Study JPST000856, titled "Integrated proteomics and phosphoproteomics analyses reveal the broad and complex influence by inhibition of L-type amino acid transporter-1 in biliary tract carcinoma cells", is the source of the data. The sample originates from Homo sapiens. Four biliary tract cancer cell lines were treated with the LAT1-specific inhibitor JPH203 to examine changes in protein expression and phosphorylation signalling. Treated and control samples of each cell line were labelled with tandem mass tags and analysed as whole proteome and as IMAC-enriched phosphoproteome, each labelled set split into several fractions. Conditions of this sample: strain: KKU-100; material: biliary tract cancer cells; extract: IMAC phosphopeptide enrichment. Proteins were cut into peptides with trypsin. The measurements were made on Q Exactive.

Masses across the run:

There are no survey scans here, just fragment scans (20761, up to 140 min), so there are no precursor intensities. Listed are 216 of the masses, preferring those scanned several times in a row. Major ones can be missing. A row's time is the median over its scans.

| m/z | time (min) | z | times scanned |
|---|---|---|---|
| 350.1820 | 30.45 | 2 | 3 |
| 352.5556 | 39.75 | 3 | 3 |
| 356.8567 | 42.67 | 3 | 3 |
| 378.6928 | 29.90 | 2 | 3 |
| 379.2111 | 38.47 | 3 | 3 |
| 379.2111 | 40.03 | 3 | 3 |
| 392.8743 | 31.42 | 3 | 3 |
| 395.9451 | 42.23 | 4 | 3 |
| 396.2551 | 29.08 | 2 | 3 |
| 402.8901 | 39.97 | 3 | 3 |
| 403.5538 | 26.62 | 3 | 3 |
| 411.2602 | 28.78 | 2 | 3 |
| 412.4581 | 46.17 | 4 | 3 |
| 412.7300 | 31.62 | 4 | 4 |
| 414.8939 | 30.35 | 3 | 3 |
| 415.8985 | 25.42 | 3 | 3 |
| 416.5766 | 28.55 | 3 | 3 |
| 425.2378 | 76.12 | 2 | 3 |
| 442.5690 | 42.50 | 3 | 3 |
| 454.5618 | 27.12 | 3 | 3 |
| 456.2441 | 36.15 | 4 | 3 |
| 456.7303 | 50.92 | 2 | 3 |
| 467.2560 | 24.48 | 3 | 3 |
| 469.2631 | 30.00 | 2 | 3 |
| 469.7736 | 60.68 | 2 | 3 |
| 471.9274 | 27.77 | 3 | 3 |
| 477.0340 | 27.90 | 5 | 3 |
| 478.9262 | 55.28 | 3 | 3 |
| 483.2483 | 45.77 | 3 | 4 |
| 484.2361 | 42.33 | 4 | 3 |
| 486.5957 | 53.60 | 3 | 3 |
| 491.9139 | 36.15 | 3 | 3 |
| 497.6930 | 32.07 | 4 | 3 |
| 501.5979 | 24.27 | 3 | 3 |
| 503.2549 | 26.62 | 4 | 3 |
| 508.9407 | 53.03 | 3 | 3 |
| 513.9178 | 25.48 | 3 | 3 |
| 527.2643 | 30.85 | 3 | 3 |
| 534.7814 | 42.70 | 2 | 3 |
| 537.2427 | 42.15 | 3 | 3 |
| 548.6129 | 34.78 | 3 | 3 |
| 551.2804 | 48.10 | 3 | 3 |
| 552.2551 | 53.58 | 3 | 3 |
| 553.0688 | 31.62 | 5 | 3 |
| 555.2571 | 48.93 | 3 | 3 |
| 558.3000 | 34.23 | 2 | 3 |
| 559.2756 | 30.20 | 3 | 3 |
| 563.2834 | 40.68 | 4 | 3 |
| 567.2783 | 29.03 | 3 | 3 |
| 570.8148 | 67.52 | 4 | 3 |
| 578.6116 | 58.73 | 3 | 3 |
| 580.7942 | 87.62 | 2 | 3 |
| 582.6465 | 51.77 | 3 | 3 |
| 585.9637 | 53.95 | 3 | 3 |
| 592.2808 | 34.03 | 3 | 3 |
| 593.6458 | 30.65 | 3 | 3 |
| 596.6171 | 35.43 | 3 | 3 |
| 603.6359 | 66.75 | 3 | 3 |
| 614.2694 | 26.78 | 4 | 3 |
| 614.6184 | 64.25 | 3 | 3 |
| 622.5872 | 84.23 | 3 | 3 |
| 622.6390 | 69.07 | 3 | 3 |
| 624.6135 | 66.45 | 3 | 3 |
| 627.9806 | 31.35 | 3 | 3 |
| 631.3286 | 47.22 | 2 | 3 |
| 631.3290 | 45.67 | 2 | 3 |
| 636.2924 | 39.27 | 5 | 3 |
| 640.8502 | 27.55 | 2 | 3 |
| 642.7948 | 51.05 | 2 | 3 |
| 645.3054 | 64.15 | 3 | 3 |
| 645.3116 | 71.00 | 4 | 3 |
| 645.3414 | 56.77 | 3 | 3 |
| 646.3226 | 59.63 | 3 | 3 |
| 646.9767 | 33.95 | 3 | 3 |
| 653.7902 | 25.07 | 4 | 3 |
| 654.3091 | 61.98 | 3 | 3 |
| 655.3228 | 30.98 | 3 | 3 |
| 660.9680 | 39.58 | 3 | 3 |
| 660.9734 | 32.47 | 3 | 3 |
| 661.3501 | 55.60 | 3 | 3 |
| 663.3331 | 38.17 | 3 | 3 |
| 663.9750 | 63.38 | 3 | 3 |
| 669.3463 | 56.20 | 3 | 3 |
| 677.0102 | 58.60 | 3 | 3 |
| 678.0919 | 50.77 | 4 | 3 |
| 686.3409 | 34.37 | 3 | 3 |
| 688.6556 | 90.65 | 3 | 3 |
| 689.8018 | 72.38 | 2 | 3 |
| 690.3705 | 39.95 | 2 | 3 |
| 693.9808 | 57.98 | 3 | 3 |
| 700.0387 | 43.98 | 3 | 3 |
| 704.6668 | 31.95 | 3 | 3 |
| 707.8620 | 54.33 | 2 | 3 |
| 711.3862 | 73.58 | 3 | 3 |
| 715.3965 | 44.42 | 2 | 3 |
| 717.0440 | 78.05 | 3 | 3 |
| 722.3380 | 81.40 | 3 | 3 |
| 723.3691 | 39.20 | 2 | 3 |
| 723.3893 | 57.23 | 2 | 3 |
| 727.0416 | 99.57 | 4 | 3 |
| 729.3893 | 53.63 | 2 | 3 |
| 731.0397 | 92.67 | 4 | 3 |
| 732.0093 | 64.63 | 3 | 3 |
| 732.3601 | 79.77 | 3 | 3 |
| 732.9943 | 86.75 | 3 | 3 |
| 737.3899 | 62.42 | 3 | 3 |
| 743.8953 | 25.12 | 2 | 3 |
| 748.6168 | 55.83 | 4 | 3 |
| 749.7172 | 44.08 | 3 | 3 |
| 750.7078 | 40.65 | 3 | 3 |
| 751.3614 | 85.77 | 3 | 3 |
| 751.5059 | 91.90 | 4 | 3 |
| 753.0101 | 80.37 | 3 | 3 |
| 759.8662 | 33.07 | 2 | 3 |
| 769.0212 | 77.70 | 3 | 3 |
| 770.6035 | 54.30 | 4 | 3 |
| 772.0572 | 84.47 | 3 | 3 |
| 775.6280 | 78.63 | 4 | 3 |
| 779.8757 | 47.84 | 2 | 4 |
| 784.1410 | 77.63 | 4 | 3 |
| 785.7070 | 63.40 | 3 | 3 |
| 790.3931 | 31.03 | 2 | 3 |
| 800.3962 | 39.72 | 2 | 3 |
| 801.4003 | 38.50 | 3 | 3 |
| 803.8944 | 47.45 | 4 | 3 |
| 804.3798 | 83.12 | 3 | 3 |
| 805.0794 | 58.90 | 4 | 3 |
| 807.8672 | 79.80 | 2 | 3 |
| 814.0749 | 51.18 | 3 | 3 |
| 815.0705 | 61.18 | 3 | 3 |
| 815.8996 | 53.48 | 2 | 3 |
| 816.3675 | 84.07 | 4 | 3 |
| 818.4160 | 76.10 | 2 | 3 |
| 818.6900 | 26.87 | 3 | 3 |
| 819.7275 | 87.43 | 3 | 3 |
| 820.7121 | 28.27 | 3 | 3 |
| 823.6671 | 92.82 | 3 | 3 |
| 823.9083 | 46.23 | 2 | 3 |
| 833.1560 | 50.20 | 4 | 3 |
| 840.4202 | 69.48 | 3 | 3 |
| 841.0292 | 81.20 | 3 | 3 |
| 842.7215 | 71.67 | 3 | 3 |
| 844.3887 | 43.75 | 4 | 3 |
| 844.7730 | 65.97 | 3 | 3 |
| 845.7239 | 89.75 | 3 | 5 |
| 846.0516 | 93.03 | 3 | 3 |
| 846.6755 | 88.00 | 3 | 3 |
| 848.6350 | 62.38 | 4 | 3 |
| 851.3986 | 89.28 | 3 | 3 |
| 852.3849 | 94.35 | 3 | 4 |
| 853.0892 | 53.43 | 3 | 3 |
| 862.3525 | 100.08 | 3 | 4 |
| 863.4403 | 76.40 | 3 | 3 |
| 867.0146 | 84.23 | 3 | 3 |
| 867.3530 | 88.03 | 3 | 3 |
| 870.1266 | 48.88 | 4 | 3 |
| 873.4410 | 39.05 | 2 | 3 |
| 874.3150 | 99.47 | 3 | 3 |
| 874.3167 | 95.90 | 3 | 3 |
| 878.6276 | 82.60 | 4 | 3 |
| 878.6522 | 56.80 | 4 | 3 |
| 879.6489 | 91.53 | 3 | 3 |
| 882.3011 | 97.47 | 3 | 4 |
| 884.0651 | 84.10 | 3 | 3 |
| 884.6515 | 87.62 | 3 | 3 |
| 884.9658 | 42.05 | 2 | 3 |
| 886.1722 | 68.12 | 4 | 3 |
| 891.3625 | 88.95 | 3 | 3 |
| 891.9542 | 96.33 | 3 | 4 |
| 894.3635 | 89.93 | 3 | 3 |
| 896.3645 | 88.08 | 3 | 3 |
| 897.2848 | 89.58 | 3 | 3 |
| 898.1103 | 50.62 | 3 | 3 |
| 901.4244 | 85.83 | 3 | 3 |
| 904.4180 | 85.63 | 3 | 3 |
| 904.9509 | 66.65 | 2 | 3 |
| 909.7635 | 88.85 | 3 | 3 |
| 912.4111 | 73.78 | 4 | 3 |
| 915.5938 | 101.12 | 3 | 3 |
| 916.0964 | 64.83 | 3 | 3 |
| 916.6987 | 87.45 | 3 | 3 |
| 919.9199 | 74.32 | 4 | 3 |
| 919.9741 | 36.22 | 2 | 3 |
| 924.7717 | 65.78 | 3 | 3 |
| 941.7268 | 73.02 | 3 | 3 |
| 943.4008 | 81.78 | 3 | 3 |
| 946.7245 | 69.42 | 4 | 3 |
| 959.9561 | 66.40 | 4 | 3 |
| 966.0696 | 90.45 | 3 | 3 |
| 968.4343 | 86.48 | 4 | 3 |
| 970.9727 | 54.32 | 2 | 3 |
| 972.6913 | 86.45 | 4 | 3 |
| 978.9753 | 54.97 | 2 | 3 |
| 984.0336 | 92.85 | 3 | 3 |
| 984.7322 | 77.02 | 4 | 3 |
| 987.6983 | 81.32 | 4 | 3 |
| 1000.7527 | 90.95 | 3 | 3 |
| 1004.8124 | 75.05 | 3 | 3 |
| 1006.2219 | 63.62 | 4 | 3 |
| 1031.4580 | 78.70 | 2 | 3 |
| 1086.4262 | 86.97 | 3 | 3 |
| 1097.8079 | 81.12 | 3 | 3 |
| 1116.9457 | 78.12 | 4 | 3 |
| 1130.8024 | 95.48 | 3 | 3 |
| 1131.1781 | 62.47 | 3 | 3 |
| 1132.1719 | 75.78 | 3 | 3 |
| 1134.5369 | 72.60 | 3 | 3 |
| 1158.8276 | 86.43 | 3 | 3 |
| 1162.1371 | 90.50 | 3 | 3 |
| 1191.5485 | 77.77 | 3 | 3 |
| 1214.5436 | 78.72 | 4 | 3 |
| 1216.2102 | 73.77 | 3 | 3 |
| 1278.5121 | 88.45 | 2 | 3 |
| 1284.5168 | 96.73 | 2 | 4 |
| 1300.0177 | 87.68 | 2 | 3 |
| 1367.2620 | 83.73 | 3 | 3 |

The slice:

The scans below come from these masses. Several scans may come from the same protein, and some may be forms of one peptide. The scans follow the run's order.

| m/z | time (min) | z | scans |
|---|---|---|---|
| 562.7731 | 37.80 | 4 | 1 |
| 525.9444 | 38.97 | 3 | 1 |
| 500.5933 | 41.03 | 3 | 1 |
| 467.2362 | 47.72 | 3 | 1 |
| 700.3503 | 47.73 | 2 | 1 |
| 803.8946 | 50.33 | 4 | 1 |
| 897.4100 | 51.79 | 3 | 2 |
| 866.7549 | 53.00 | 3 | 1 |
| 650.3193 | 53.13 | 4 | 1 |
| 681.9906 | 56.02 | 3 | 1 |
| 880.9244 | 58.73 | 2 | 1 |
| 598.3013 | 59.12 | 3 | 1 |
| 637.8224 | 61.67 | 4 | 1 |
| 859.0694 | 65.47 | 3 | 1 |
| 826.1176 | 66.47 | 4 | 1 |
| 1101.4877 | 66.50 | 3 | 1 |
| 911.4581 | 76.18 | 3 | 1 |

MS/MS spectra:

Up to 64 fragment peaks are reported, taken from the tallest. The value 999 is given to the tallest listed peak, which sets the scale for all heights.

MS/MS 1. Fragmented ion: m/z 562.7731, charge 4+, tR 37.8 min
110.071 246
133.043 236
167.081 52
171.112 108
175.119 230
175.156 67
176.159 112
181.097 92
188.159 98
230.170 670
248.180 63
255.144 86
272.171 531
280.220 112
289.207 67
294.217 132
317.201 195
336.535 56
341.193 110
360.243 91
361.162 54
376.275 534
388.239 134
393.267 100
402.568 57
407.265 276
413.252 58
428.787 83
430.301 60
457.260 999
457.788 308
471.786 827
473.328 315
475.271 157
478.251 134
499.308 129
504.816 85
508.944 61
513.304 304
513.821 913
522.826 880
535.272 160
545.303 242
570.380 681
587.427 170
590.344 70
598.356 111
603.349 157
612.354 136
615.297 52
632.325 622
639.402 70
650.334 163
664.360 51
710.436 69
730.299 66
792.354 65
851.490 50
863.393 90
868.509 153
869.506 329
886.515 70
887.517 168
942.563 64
Possible identities:
- [+229.1629]-K[+229.1629]PEEM[+15.9949]PTAC[+57.0215]PGHS[+79.9663]PR (confident)
Protein: SWI/SNF-related matrix-associated actin-dependent regulator of chromatin subfamily A-like protein 1 (SMARCAL1, Q9NZC9)
Ion assignments:
- 175.119: y1
- 272.171: y2
- 730.299: y6
- 587.427: b1
- 294.217: b1(2+)
- 407.265: b3(2+)
- 942.563: b4
- 471.786: b4(2+)
- 545.303: b5(2+)
- 255.144: y2-NH3
- 341.193: y3-H3PO4
- 478.251: y4-H3PO4
- 535.272: y5-H3PO4
- 632.325: y6-H3PO4
- 792.354: y7-H3PO4
- 863.393: y8-H3PO4
- 110.071: immonium H
- 133.043: immonium C(cam)
- 230.170: whole tag

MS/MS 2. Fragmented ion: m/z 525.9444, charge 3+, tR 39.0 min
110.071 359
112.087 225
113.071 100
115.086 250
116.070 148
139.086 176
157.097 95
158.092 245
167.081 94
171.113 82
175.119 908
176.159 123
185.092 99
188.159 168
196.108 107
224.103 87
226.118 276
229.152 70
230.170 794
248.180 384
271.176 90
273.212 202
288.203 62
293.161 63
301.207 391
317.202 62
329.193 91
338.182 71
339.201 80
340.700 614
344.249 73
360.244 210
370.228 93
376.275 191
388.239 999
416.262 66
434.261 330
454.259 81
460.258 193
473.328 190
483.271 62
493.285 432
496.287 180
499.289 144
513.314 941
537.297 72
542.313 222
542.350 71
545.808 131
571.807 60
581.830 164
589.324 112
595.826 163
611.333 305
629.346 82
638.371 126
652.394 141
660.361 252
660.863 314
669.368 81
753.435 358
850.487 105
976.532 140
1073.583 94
Possible identities:
- [+229.1629]-ASPGS[+79.9663]PTRPQIR (confident)
Protein: Zinc finger E-box-binding homeobox 1 (ZEB1, P37275)
Ion assignments:
- 175.119: y1
- 288.203: y2
- 416.262: y3
- 513.314: y4
- 434.261: y7(2+)
- 301.207: b1
- 388.239: b2
- 542.313: b4
- 158.092: y1-NH3
- 271.176: y2-NH3
- 496.287: y4-NH3
- 652.394: y5-NH3
- 753.435: y6-NH3
- 850.487: y7-NH3
- 545.808: y10-H3PO4(2+)
- 589.324: y11-H3PO4(2+)
- 370.228: b2-H2O
- 611.333: b5-H3PO4
- 483.271: b8-H3PO4(2+)
- 595.826: b10-H3PO4(2+)
- 273.212: a1
- 360.244: a2
- 493.285: precursor-H3PO4(3+)
- 157.097: int. SP-CO
- 167.081: int. SP-H2O
- 185.092: int. SP
- 226.118: int. PQ
- 339.201: int. PQI
- 112.087: immonium R-NH3
- 230.170: whole tag

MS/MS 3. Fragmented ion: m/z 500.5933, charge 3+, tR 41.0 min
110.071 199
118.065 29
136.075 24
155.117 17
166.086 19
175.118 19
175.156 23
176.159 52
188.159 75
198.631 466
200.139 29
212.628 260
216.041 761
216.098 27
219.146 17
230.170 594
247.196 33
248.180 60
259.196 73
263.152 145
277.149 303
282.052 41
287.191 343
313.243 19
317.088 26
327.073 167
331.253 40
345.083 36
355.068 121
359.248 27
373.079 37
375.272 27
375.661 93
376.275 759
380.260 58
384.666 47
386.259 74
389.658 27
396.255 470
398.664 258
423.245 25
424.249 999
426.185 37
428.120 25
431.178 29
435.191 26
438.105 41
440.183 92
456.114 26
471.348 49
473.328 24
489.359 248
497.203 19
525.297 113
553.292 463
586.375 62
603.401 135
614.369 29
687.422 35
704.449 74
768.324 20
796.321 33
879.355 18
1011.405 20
Possible identities:
- [+229.1629]-GHEY[+79.9663]TNIK[+229.1629] (confident)
Protein: Tyrosine-protein phosphatase non-receptor type 11 (PTPN11, Q06124)
Ion assignments:
- 376.275: y1
- 489.359: y2
- 603.401: y3
- 704.449: y4
- 287.191: b1
- 424.249: b2
- 212.628: b2(2+)
- 553.292: b3
- 277.149: b3(2+)
- 796.321: b4
- 398.664: b4(2+)
- 1011.405: b6
- 359.248: y1-NH3
- 471.348: y2-H2O
- 586.375: y3-NH3
- 687.422: y4-NH3
- 389.658: b4-H2O(2+)
- 879.355: b5-H2O
- 440.183: b5-H2O(2+)
- 497.203: b6-H2O(2+)
- 259.196: a1
- 396.255: a2
- 525.297: a3
- 768.324: a4
- 216.098: int. TN
- 317.088: int. Y[+79.9663]T-CO
- 327.073: int. Y[+79.9663]T-H2O
- 345.083: int. Y[+79.9663]T
- 355.068: int. EY[+79.9663]-H2O
- 373.079: int. EY[+79.9663]
- 110.071: immonium H
- 136.075: immonium Y
- 216.041: immonium Y(ph)
- 230.170: whole tag

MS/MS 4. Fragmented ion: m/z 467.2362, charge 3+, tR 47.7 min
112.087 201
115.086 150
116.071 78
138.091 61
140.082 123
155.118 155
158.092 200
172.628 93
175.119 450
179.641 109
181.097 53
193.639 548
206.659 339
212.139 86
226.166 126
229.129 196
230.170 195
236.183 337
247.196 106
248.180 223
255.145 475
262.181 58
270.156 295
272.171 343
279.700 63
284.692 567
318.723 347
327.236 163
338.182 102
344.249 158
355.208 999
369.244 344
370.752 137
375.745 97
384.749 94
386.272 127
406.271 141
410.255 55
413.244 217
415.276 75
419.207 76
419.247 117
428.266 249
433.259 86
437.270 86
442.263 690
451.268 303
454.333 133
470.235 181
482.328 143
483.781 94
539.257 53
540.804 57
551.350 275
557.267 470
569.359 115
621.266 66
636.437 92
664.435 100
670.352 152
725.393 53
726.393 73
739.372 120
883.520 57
Possible identities:
- [+229.1629]-RIS[+79.9663]LSDM[+15.9949]PR (confident)
Protein: MYND-type zinc finger-containing chromatin reader ZMYND8 (ZMYND8, Q9ULU4)
Ion assignments:
- 175.119: y1
- 272.171: y2
- 419.207: y3
- 621.266: y5
- 386.272: b1
- 193.639: b1(2+)
- 158.092: y1-NH3
- 255.145: y2-NH3
- 355.208: y3-CH4SO
- 470.235: y4-CH4SO
- 557.267: y5-CH4SO
- 670.352: y6-CH4SO
- 482.328: b2-NH3
- 284.692: b3-H3PO4(2+)
- 384.749: b5-H3PO4(2+)
- 883.520: b6-H3PO4
- 442.263: b6-H3PO4(2+)
- 112.087: immonium R-NH3
- 230.170: whole tag

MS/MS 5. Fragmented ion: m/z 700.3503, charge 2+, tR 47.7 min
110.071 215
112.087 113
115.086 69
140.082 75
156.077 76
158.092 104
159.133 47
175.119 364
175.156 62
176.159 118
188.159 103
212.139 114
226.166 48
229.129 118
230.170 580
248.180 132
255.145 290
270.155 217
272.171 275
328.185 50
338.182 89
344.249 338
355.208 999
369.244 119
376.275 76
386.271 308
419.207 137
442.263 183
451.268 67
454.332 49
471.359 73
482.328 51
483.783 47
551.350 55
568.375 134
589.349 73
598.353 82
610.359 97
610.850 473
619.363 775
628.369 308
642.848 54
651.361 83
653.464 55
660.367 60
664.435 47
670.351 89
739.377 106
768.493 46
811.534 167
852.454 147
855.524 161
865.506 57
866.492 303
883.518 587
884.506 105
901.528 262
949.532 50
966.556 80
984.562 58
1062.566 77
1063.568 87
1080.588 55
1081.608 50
Same neutral mass as scan 4, in a different charge state and at about the same time. A modification may sit on another residue here, which would move the fragments between the two sites. The peaks in common include scan 4's b1, y1, y2 and y3.
Possible identities:
- [+229.1629]-RISLS[+79.9663]DM[+15.9949]PR (likely)
- [+229.1629]-RIS[+79.9663]LSDM[+15.9949]PR (unlikely)
Positional isomers that this scan does not fully resolve.
Protein: MYND-type zinc finger-containing chromatin reader ZMYND8 (ZMYND8, Q9ULU4)
Ion assignments, taking the likeliest candidate:
- 175.119: y1
- 272.171: y2
- 419.207: y3
- 386.271: b1
- 158.092: y1-NH3
- 255.145: y2-NH3
- 355.208: y3-CH4SO
- 482.328: b2-NH3
- 568.375: b3-H2O
- 768.493: b5-H3PO4
- 883.518: b6-H3PO4
- 442.263: b6-H3PO4(2+)
- 471.359: a2
- 651.361: precursor-H3PO4(2+)
- 112.087: immonium R-NH3
- 230.170: whole tag

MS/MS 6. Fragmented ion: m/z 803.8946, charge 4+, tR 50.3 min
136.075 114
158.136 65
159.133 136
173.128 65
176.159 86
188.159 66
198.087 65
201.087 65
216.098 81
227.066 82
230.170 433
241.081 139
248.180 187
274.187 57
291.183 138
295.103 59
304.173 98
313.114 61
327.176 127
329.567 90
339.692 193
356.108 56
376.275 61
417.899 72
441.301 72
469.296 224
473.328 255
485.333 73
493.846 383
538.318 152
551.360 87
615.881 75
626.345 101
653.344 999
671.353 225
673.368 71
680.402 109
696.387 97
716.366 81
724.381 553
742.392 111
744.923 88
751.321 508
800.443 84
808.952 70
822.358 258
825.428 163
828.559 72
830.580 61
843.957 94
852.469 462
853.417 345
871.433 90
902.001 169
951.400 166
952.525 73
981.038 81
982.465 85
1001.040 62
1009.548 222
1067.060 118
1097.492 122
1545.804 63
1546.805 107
Possible identities: no peptide assigned

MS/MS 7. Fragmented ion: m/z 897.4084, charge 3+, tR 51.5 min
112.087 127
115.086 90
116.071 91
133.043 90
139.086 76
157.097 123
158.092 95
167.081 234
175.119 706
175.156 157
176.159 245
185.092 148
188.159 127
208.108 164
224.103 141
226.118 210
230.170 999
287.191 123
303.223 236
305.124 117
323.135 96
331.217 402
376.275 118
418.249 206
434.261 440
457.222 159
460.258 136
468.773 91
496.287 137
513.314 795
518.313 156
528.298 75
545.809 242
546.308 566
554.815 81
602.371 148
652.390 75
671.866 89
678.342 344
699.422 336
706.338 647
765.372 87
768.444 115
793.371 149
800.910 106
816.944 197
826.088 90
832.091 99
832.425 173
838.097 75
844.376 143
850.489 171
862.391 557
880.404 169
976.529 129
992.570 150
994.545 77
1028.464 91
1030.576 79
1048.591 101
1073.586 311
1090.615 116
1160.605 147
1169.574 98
Possible identities:
- [+229.1629]-TSQC[+57.0215]SSPSLSAS[+79.9663]PGS[+79.9663]PTRPQIR (unlikely)
- [+229.1629]-TSQC[+57.0215]SS[+79.9663]PSLSASPGS[+79.9663]PTRPQIR (unlikely)
- [+229.1629]-TSQC[+57.0215]SS[+79.9663]PSLSAS[+79.9663]PGSPTRPQIR (unlikely)
- [+229.1629]-TSQC[+57.0215]SSPS[+79.9663]LSASPGS[+79.9663]PTRPQIR (unlikely)
Positional isomers that this scan does not fully resolve.
Protein: Zinc finger E-box-binding homeobox 1 (ZEB1, P37275), if the peptide is right
Ion assignments, taking the likeliest candidate:
- 175.119: y1
- 513.314: y4
- 434.261: y7(2+)
- 331.217: b1
- 418.249: b2
- 546.308: b3
- 706.338: b4
- 793.371: b5
- 880.404: b6
- 158.092: y1-NH3
- 496.287: y4-NH3
- 652.390: y5-NH3
- 850.489: y7-NH3
- 468.773: y8-H3PO4(2+)
- 1090.615: y10-H3PO4
- 545.809: y10-H3PO4(2+)
- 528.298: b3-H2O
- 862.391: b6-H2O
- 303.223: a1
- 518.313: a3
- 678.342: a4
- 765.372: a5
- 157.097: int. SP-CO
- 167.081: int. SP-H2O
- 185.092: int. SP
- 226.118: int. PQ
- 112.087: immonium R-NH3
- 133.043: immonium C(cam)
- 230.170: whole tag

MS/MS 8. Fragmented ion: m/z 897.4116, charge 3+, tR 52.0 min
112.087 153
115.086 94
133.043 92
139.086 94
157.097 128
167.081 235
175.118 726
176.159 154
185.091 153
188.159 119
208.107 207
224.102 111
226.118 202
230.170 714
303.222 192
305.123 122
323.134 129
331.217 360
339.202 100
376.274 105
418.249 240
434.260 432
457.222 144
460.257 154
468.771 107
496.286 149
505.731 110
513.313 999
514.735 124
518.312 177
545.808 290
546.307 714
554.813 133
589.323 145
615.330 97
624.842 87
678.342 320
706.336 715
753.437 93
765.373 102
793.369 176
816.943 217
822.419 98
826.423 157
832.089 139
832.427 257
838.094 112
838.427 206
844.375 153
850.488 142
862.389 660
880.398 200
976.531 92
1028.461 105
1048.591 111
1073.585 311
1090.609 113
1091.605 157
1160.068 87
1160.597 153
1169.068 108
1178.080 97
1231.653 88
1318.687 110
Possible identities:
- [+229.1629]-TSQC[+57.0215]SS[+79.9663]PSLSASPGS[+79.9663]PTRPQIR (possible)
- [+229.1629]-TSQC[+57.0215]SS[+79.9663]PSLSAS[+79.9663]PGSPTRPQIR (unlikely)
- [+229.1629]-TSQC[+57.0215]SSPS[+79.9663]LSASPGS[+79.9663]PTRPQIR (unlikely)
- [+229.1629]-TSQC[+57.0215]SSPSLS[+79.9663]ASPGS[+79.9663]PTRPQIR (unlikely)
Positional isomers that this scan does not fully resolve.
Protein: Zinc finger E-box-binding homeobox 1 (ZEB1, P37275)
Ion assignments, taking the likeliest candidate:
- 175.118: y1
- 513.313: y4
- 434.260: y7(2+)
- 331.217: b1
- 418.249: b2
- 546.307: b3
- 706.336: b4
- 793.369: b5
- 496.286: y4-NH3
- 753.437: y6-NH3
- 850.488: y7-NH3
- 468.771: y8-H3PO4(2+)
- 1090.609: y10-H3PO4
- 545.808: y10-H3PO4(2+)
- 589.323: y11-H3PO4(2+)
- 624.842: y12-H3PO4(2+)
- 765.373: y14-NH3(2+)
- 816.943: y16-H3PO4(2+)
- 862.389: b6-H3PO4
- 303.222: a1
- 518.312: a3
- 678.342: a4
- 157.097: int. PS-CO
- 167.081: int. PS-H2O
- 185.091: int. PS
- 226.118: int. PQ
- 339.202: int. PQI
- 112.087: immonium R-NH3
- 133.043: immonium C(cam)
- 230.170: whole tag

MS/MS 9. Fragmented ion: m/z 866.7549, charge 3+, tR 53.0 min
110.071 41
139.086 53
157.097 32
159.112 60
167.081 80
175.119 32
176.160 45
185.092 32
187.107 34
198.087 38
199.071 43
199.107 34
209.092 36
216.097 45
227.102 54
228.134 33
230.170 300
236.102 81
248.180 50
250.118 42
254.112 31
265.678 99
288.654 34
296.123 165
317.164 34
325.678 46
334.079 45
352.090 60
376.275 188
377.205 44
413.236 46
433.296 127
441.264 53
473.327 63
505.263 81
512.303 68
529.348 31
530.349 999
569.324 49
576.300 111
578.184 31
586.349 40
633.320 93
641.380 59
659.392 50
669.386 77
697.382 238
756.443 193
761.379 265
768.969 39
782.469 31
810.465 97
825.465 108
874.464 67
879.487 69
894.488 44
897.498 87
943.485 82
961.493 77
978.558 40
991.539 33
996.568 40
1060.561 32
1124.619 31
Possible identities:
- [+229.1629]-M[+15.9949]QAGQISVQSSEPSS[+79.9663]PEPGK[+229.1629] (probable)
Protein: Zinc finger E-box-binding homeobox 1 (ZEB1, P37275)
Ion assignments:
- 376.275: y1
- 433.296: y2
- 530.349: y3
- 265.678: y3(2+)
- 659.392: y4
- 756.443: y5
- 377.205: b1
- 505.263: b2
- 576.300: b3
- 633.320: b4
- 761.379: b5
- 874.464: b6
- 961.493: b7
- 1060.561: b8
- 641.380: y4-H2O
- 825.465: y6-H3PO4
- 413.236: y6-H3PO4(2+)
- 441.264: b2-CH4SO
- 512.303: b3-CH4SO
- 569.324: b4-CH4SO
- 697.382: b5-CH4SO
- 810.465: b6-CH4SO
- 897.498: b7-CH4SO
- 943.485: b7-H2O
- 996.568: b8-CH4SO
- 1124.619: b9-CH4SO
- 157.097: int. PS-CO
- 159.112: int. SV-CO
- 167.081: int. PS-H2O
- 185.092: int. PS
- 187.107: int. SV
- 198.087: int. QS-H2O
- 199.107: int. EP-CO
- 209.092: int. EP-H2O
- 216.097: int. QS
- 227.102: int. EP
- 228.134: int. VQ
- 334.079: int. PSS[+79.9663]-H2O
- 352.090: int. PSS[+79.9663]
- 578.184: int. PSS[+79.9663]PE
- 230.170: whole tag

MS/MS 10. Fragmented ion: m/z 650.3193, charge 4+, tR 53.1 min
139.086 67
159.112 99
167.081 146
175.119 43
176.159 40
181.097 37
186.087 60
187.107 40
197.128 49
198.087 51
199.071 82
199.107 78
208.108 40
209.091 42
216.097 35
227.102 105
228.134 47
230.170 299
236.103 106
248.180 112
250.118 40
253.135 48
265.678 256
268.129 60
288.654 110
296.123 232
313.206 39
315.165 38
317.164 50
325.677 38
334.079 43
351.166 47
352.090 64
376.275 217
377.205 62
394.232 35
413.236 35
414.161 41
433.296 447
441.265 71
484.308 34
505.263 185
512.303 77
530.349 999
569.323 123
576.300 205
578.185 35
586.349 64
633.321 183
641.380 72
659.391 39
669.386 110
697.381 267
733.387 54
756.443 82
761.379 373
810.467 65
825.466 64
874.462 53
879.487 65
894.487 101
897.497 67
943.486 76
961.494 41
The same neutral mass as scan 9, at another charge and at about the same time. The peaks in common include that scan's b6, b7, y1, y2, y3, y3(2+), y4 and y5.
Possible identities:
- [+229.1629]-M[+15.9949]QAGQISVQSSEPSS[+79.9663]PEPGK[+229.1629] (probable)
Protein: Zinc finger E-box-binding homeobox 1 (ZEB1, P37275)
Ion assignments:
- 376.275: y1
- 433.296: y2
- 530.349: y3
- 265.678: y3(2+)
- 659.391: y4
- 756.443: y5
- 377.205: b1
- 505.263: b2
- 576.300: b3
- 633.321: b4
- 761.379: b5
- 874.462: b6
- 961.494: b7
- 641.380: y4-H2O
- 825.466: y6-H3PO4
- 413.236: y6-H3PO4(2+)
- 441.265: b2-CH4SO
- 512.303: b3-CH4SO
- 569.323: b4-CH4SO
- 697.381: b5-CH4SO
- 810.467: b6-CH4SO
- 897.497: b7-CH4SO
- 943.486: b7-H2O
- 733.387: a5
- 159.112: int. SV-CO
- 186.087: int. GQ
- 187.107: int. SV
- 198.087: int. QS-H2O
- 199.107: int. EP-CO
- 209.091: int. EP-H2O
- 216.097: int. QS
- 227.102: int. EP
- 228.134: int. VQ
- 315.165: int. SVQ
- 334.079: int. PSS[+79.9663]-H2O
- 352.090: int. PSS[+79.9663]
- 578.185: int. PSS[+79.9663]PE
- 230.170: whole tag

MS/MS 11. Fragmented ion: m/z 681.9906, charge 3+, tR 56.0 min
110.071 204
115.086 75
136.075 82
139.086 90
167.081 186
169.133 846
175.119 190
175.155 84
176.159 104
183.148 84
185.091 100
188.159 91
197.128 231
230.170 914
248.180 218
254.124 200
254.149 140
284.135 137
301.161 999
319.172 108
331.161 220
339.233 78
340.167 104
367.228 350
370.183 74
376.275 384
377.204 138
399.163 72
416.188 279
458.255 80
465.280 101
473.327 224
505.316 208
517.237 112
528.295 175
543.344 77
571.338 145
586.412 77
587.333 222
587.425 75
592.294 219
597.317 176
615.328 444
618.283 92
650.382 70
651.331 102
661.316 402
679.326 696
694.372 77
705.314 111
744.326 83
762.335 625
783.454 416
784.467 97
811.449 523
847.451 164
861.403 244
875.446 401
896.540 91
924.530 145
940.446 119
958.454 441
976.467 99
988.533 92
Possible identities:
- [+229.1629]-M[+15.9949]TNSPVLPVGS[+79.9663]TTN[+0.9840]GSR (likely)
Protein: Zinc finger E-box-binding homeobox 1 (ZEB1, P37275), if the peptide is right
Ion assignments:
- 175.119: y1
- 319.172: y3
- 377.204: b1
- 592.294: b3
- 679.326: b4
- 875.446: b6
- 988.533: b7
- 301.161: y3-H2O
- 416.188: y4-H2O
- 517.237: y5-H2O
- 618.283: y6-H2O
- 705.314: y7-H3PO4
- 762.335: y8-H3PO4
- 861.403: y9-H3PO4
- 958.454: y10-H3PO4
- 528.295: b3-CH4SO
- 615.328: b4-CH4SO
- 661.316: b4-H2O
- 811.449: b6-CH4SO
- 924.530: b7-CH4SO
- 651.331: a4
- 847.451: a6
- 254.149: int. PVG
- 230.170: whole tag

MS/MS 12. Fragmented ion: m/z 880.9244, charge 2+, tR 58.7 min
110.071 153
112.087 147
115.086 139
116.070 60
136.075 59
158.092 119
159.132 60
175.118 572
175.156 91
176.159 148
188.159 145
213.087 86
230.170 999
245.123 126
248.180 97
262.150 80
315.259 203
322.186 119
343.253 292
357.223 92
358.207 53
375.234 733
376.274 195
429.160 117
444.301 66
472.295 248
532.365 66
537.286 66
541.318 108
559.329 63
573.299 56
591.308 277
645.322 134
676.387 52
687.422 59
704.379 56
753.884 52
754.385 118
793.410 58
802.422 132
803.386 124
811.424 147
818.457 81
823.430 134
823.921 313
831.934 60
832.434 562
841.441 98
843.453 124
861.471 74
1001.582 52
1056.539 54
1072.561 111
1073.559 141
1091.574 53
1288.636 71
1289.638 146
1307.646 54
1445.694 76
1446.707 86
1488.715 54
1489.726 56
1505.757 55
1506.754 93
Possible identities:
- [+229.1629]-LES[+79.9663]YRPDTDLSR (confident)
Protein: Cyclin-Y (CCNY, Q8ND76)
Ion assignments:
- 175.118: y1
- 262.150: y2
- 375.234: y3
- 591.308: y5
- 803.386: y7
- 343.253: b1
- 472.295: b2
- 158.092: y1-NH3
- 245.123: y2-NH3
- 357.223: y3-H2O
- 358.207: y3-NH3
- 573.299: y5-H2O
- 541.318: b3-H3PO4
- 704.379: b4-H3PO4
- 1072.561: b7-H3PO4
- 1288.636: b9-H3PO4
- 315.259: a1
- 444.301: a2
- 831.934: precursor-H3PO4(2+)
- 429.160: int. PDTD
- 112.087: immonium R-NH3
- 136.075: immonium Y
- 230.170: whole tag
- 1073.559: b7-H3PO4 iso1

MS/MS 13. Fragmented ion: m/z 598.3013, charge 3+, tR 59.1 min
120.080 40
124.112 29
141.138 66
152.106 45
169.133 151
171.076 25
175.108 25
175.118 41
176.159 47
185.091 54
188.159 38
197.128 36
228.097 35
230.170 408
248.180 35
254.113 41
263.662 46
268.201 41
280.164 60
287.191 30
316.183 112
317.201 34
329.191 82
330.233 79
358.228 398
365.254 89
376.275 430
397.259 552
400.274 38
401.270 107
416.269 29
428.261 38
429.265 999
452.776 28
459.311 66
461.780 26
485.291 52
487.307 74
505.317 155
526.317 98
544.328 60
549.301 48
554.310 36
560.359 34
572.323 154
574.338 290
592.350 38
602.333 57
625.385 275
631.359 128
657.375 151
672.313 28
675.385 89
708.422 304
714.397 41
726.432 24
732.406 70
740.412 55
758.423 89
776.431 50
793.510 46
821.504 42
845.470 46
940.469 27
Possible identities:
- [+229.1629]-VASSS[+79.9663]LPVS[+79.9663]AEK[+229.1629] (likely)
Protein: Kinesin-like protein KIF16B (KIF16B, Q96L93), if the peptide is right
Ion assignments:
- 376.275: y1
- 505.317: y2
- 400.274: b2
- 487.307: b3
- 574.338: b4
- 280.164: y3-NH3(2+)
- 459.311: a3
- 230.170: whole tag

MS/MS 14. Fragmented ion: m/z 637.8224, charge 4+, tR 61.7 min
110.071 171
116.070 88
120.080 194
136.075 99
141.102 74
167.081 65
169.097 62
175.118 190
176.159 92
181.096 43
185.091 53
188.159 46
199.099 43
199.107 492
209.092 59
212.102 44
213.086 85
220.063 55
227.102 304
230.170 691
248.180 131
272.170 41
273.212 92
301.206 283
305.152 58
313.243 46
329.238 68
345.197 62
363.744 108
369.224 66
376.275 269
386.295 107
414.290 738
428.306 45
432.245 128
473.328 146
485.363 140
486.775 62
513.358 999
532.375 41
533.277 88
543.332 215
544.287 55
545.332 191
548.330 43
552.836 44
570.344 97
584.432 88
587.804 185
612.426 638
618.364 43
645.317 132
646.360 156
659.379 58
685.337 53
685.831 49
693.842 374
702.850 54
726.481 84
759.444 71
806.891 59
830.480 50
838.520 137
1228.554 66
Possible identities:
- [+229.1629]-ALVVPEPEPDSDS[+79.9663]NQERK[+229.1629] (confident)
Protein: E3 ubiquitin-protein ligase BRE1A (RNF20, Q5VTR2)
Ion assignments:
- 376.275: y1
- 532.375: y2
- 301.206: b1
- 414.290: b2
- 513.358: b3
- 612.426: b4
- 838.520: b6
- 486.775: y6-H3PO4(2+)
- 544.287: y7-H3PO4(2+)
- 587.804: y8-H3PO4(2+)
- 645.317: y9-H3PO4(2+)
- 693.842: y10-H3PO4(2+)
- 806.891: y12-H3PO4(2+)
- 273.212: a1
- 386.295: a2
- 485.363: a3
- 584.432: a4
- 185.091: int. PD-CO
- 199.107: int. PE-CO
- 209.092: int. PE-H2O
- 213.086: int. PD
- 227.102: int. PE
- 230.170: whole tag

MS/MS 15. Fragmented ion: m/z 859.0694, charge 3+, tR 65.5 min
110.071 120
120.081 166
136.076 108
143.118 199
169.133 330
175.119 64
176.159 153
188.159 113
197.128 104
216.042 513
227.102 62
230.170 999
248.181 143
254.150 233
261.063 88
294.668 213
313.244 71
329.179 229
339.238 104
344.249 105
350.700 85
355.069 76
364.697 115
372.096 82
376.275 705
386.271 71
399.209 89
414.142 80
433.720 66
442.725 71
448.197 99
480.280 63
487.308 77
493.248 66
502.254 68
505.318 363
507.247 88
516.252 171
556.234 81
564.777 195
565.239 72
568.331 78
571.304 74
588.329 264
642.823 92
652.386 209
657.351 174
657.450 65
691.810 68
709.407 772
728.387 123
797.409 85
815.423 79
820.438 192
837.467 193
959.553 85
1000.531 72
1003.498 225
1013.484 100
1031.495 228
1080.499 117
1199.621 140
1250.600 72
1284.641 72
Possible identities:
- [+229.1629]-RSDS[+79.9663]ASSEPVGIY[+79.9663]QGFEK[+229.1629] (confident)
Protein: Protein kinase C delta type (PRKCD, Q05655)
Ion assignments:
- 376.275: y1
- 505.318: y2
- 652.386: y3
- 709.407: y4
- 837.467: y5
- 1080.499: y6
- 1250.600: y8
- 386.271: b1
- 588.329: b3
- 294.668: b3(2+)
- 565.239: b8(2+)
- 691.810: b11(2+)
- 487.308: y2-H2O
- 820.438: y5-NH3
- 571.304: b3-NH3
- 657.351: b4-H3PO4
- 329.179: b4-H3PO4(2+)
- 728.387: b5-H3PO4
- 364.697: b5-H3PO4(2+)
- 815.423: b6-H3PO4
- 448.197: b6-H2O(2+)
- 1031.495: b8-H3PO4
- 516.252: b8-H3PO4(2+)
- 556.234: b8-H2O(2+)
- 564.777: b9-H3PO4(2+)
- 1284.641: b11-H3PO4
- 642.823: b11-H3PO4(2+)
- 169.133: int. PV-CO
- 197.128: int. PV
- 227.102: int. EP
- 254.150: int. PVG
- 372.096: int. Y[+79.9663]Q
- 414.142: int. GIY[+79.9663]
- 120.081: immonium F
- 136.076: immonium Y
- 216.042: immonium Y(ph)
- 230.170: whole tag

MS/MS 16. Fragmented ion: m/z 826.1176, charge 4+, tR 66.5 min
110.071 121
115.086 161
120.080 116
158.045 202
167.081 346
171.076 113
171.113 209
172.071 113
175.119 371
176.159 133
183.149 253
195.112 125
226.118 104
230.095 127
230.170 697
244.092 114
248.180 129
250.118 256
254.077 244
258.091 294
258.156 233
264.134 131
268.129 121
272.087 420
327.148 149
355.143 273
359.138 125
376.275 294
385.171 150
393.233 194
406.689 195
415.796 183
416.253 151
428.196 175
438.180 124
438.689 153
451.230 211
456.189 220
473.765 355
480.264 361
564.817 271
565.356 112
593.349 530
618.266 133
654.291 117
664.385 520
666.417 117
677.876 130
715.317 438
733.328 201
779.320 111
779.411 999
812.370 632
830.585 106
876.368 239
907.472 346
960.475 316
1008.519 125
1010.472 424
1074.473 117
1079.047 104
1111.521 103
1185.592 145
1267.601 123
Possible identities:
- [+229.1629]-YSLADQTSGDQSPLPPC[+57.0215]T[+79.9663]PTPPC[+57.0215]AEM[+15.9949]R (possible)
- [+229.1629]-YSLADQTSGDQS[+79.9663]PLPPC[+57.0215]TPTPPC[+57.0215]AEM[+15.9949]R (possible)
Positional isomers that this scan does not fully resolve.
Protein: Tyrosine-protein phosphatase non-receptor type 11 (PTPN11, Q06124)
Ion assignments, taking the likeliest candidate:
- 175.119: y1
- 779.320: y6
- 876.368: y7
- 438.689: y7(2+)
- 1074.473: y9
- 393.233: b1
- 480.264: b2
- 593.349: b3
- 664.385: b4
- 779.411: b5
- 907.472: b6
- 1008.519: b7
- 1267.601: b10
- 258.156: y2-CH4SO
- 618.266: y5-CH4SO
- 715.317: y6-CH4SO
- 812.370: y7-CH4SO
- 406.689: y7-CH4SO(2+)
- 1010.472: y9-CH4SO
- 565.356: a3
- 355.143: int. PPC[+57.0215]
- 456.189: int. TPPC[+57.0215]
- 230.170: whole tag

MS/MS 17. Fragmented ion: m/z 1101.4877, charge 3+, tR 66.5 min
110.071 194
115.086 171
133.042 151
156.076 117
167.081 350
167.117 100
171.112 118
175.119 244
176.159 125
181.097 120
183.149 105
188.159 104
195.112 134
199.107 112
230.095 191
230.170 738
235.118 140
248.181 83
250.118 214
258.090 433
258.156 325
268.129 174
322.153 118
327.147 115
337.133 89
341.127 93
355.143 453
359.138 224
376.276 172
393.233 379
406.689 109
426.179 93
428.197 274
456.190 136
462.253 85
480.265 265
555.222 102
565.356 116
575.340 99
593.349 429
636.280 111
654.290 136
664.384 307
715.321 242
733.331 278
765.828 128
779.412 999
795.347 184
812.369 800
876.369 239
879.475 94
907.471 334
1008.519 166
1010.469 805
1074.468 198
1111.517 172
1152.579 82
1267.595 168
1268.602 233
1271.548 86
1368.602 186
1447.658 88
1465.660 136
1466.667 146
Possible identities:
- [+229.1629]-YSLADQTSGDQSPLPPC[+57.0215]T[+79.9663]PTPPC[+57.0215]AEM[+15.9949]R isolated at M+1 (probable)
- [+229.1629]-YSLADQTSGDQS[+79.9663]PLPPC[+57.0215]TPTPPC[+57.0215]AEM[+15.9949]R isolated at M+1 (unlikely)
- [+229.1629]-YSLADQTSGDQ[+0.9840]S[+79.9663]PLPPC[+57.0215]TPTPPC[+57.0215]AEM[+15.9949]R (unlikely)
Protein: Tyrosine-protein phosphatase non-receptor type 11 (PTPN11, Q06124)
Ion assignments, taking the likeliest candidate:
- 175.119: y1
- 322.153: y2
- 876.369: y7
- 1074.468: y9
- 393.233: b1
- 480.265: b2
- 593.349: b3
- 664.384: b4
- 779.412: b5
- 907.471: b6
- 1008.519: b7
- 1152.579: b9
- 1267.595: b10
- 258.156: y2-CH4SO
- 715.321: y6-CH4SO
- 812.369: y7-CH4SO
- 1010.469: y9-CH4SO
- 462.253: b2-H2O
- 575.340: b3-H2O
- 1465.660: b12-NH3
- 565.356: a3
- 879.475: a6
- 355.143: int. PPC[+57.0215]
- 426.179: int. PPC[+57.0215]A
- 456.190: int. TPPC[+57.0215]
- 555.222: int. PPC[+57.0215]AE
- 133.042: immonium C(cam)
- 230.170: whole tag
- 1268.602: b10 iso1
- 1466.667: b12-NH3 iso1

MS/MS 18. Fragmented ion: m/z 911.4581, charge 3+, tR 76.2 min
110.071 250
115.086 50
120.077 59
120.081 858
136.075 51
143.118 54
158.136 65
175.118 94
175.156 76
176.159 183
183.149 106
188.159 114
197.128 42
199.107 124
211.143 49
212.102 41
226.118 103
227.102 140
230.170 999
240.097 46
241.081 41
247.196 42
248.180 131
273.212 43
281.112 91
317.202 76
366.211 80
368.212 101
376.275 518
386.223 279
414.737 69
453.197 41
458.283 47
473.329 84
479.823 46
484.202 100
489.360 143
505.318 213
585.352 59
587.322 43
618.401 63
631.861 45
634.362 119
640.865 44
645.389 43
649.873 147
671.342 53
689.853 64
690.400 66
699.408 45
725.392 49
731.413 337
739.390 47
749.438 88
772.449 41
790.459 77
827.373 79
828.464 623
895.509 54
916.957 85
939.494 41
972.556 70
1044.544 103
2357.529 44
Possible identities:
- [+229.1629]-SS[+79.9663]PK[+229.1629]S[+79.9663]EIEVISEPPEEK[+229.1629] (possible)
- [+229.1629]-SS[+79.9663]PK[+229.1629]SEIEVIS[+79.9663]EPPEEK[+229.1629] (possible)
Positional isomers that this scan does not fully resolve.
Protein: SLIT-ROBO Rho GTPase-activating protein 2 (SRGAP2, O75044)
Ion assignments, taking the likeliest candidate:
- 376.275: y1
- 505.318: y2
- 634.362: y3
- 731.413: y4
- 366.211: y4(2+)
- 828.464: y5
- 414.737: y5(2+)
- 1044.544: y7
- 317.202: b1
- 484.202: b2
- 939.494: y6-H2O
- 386.223: b2-H3PO4
- 689.853: b8-H3PO4(2+)
- 739.390: b9-H3PO4(2+)
- 453.197: int. EPPE
- 230.170: whole tag

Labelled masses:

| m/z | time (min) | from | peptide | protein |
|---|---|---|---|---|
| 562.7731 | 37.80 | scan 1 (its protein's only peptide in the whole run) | [+229.1629]-K[+229.1629]PEEM[+15.9949]PTAC[+57.0215]PGHS[+79.9663]PR | SMARCAL1 (rests on one peptide) |
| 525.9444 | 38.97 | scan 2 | [+229.1629]-ASPGS[+79.9663]PTRPQIR | ZEB1 |
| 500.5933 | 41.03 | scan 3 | [+229.1629]-GHEY[+79.9663]TNIK[+229.1629] | PTPN11 |
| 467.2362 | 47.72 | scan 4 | [+229.1629]-RIS[+79.9663]LSDM[+15.9949]PR | ZMYND8 |
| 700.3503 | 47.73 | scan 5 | [+229.1629]-RISLS[+79.9663]DM[+15.9949]PR (site uncertain) | ZMYND8 |
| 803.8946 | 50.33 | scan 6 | not assigned | - |
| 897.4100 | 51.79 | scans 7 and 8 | [+229.1629]-TSQC[+57.0215]SS[+79.9663]PSLSASPGS[+79.9663]PTRPQIR (site uncertain) | ZEB1 |
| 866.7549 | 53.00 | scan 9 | [+229.1629]-M[+15.9949]QAGQISVQSSEPSS[+79.9663]PEPGK[+229.1629] | ZEB1 |
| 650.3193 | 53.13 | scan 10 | [+229.1629]-M[+15.9949]QAGQISVQSSEPSS[+79.9663]PEPGK[+229.1629] | ZEB1 |
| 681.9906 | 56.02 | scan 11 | [+229.1629]-M[+15.9949]TNSPVLPVGS[+79.9663]TTN[+0.9840]GSR (uncertain) | ZEB1, if the peptide is right |
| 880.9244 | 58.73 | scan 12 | [+229.1629]-LES[+79.9663]YRPDTDLSR | CCNY |
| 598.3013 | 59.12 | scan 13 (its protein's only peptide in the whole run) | [+229.1629]-VASSS[+79.9663]LPVS[+79.9663]AEK[+229.1629] (uncertain) | KIF16B, if the peptide is right (rests on one peptide) |
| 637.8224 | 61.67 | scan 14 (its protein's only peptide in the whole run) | [+229.1629]-ALVVPEPEPDSDS[+79.9663]NQERK[+229.1629] | RNF20 (rests on one peptide) |
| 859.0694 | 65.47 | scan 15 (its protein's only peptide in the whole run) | [+229.1629]-RSDS[+79.9663]ASSEPVGIY[+79.9663]QGFEK[+229.1629] | PRKCD (rests on one peptide) |
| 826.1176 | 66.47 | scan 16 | [+229.1629]-YSLADQTSGDQSPLPPC[+57.0215]T[+79.9663]PTPPC[+57.0215]AEM[+15.9949]R (site uncertain) | PTPN11 |
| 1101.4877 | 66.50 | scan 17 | [+229.1629]-YSLADQTSGDQSPLPPC[+57.0215]T[+79.9663]PTPPC[+57.0215]AEM[+15.9949]R isolated at M+1 (modification uncertain) | PTPN11 |
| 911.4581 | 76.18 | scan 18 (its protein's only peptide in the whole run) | [+229.1629]-SS[+79.9663]PK[+229.1629]S[+79.9663]EIEVISEPPEEK[+229.1629] (site uncertain) | SRGAP2 (rests on one peptide) |

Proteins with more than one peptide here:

- Scans 2, 8, 9 and 10: 3 peptides of Zinc finger E-box-binding homeobox 1 (ZEB1, P37275). These scans cover residues 308-329 and 632-651 of its 1124 residues. Scans 7 and 11 may belong here too.
- Scans 3, 16 and 17: 2 peptides of Tyrosine-protein phosphatase non-receptor type 11 (PTPN11, Q06124). These scans cover residues 539-573 of its 593 residues.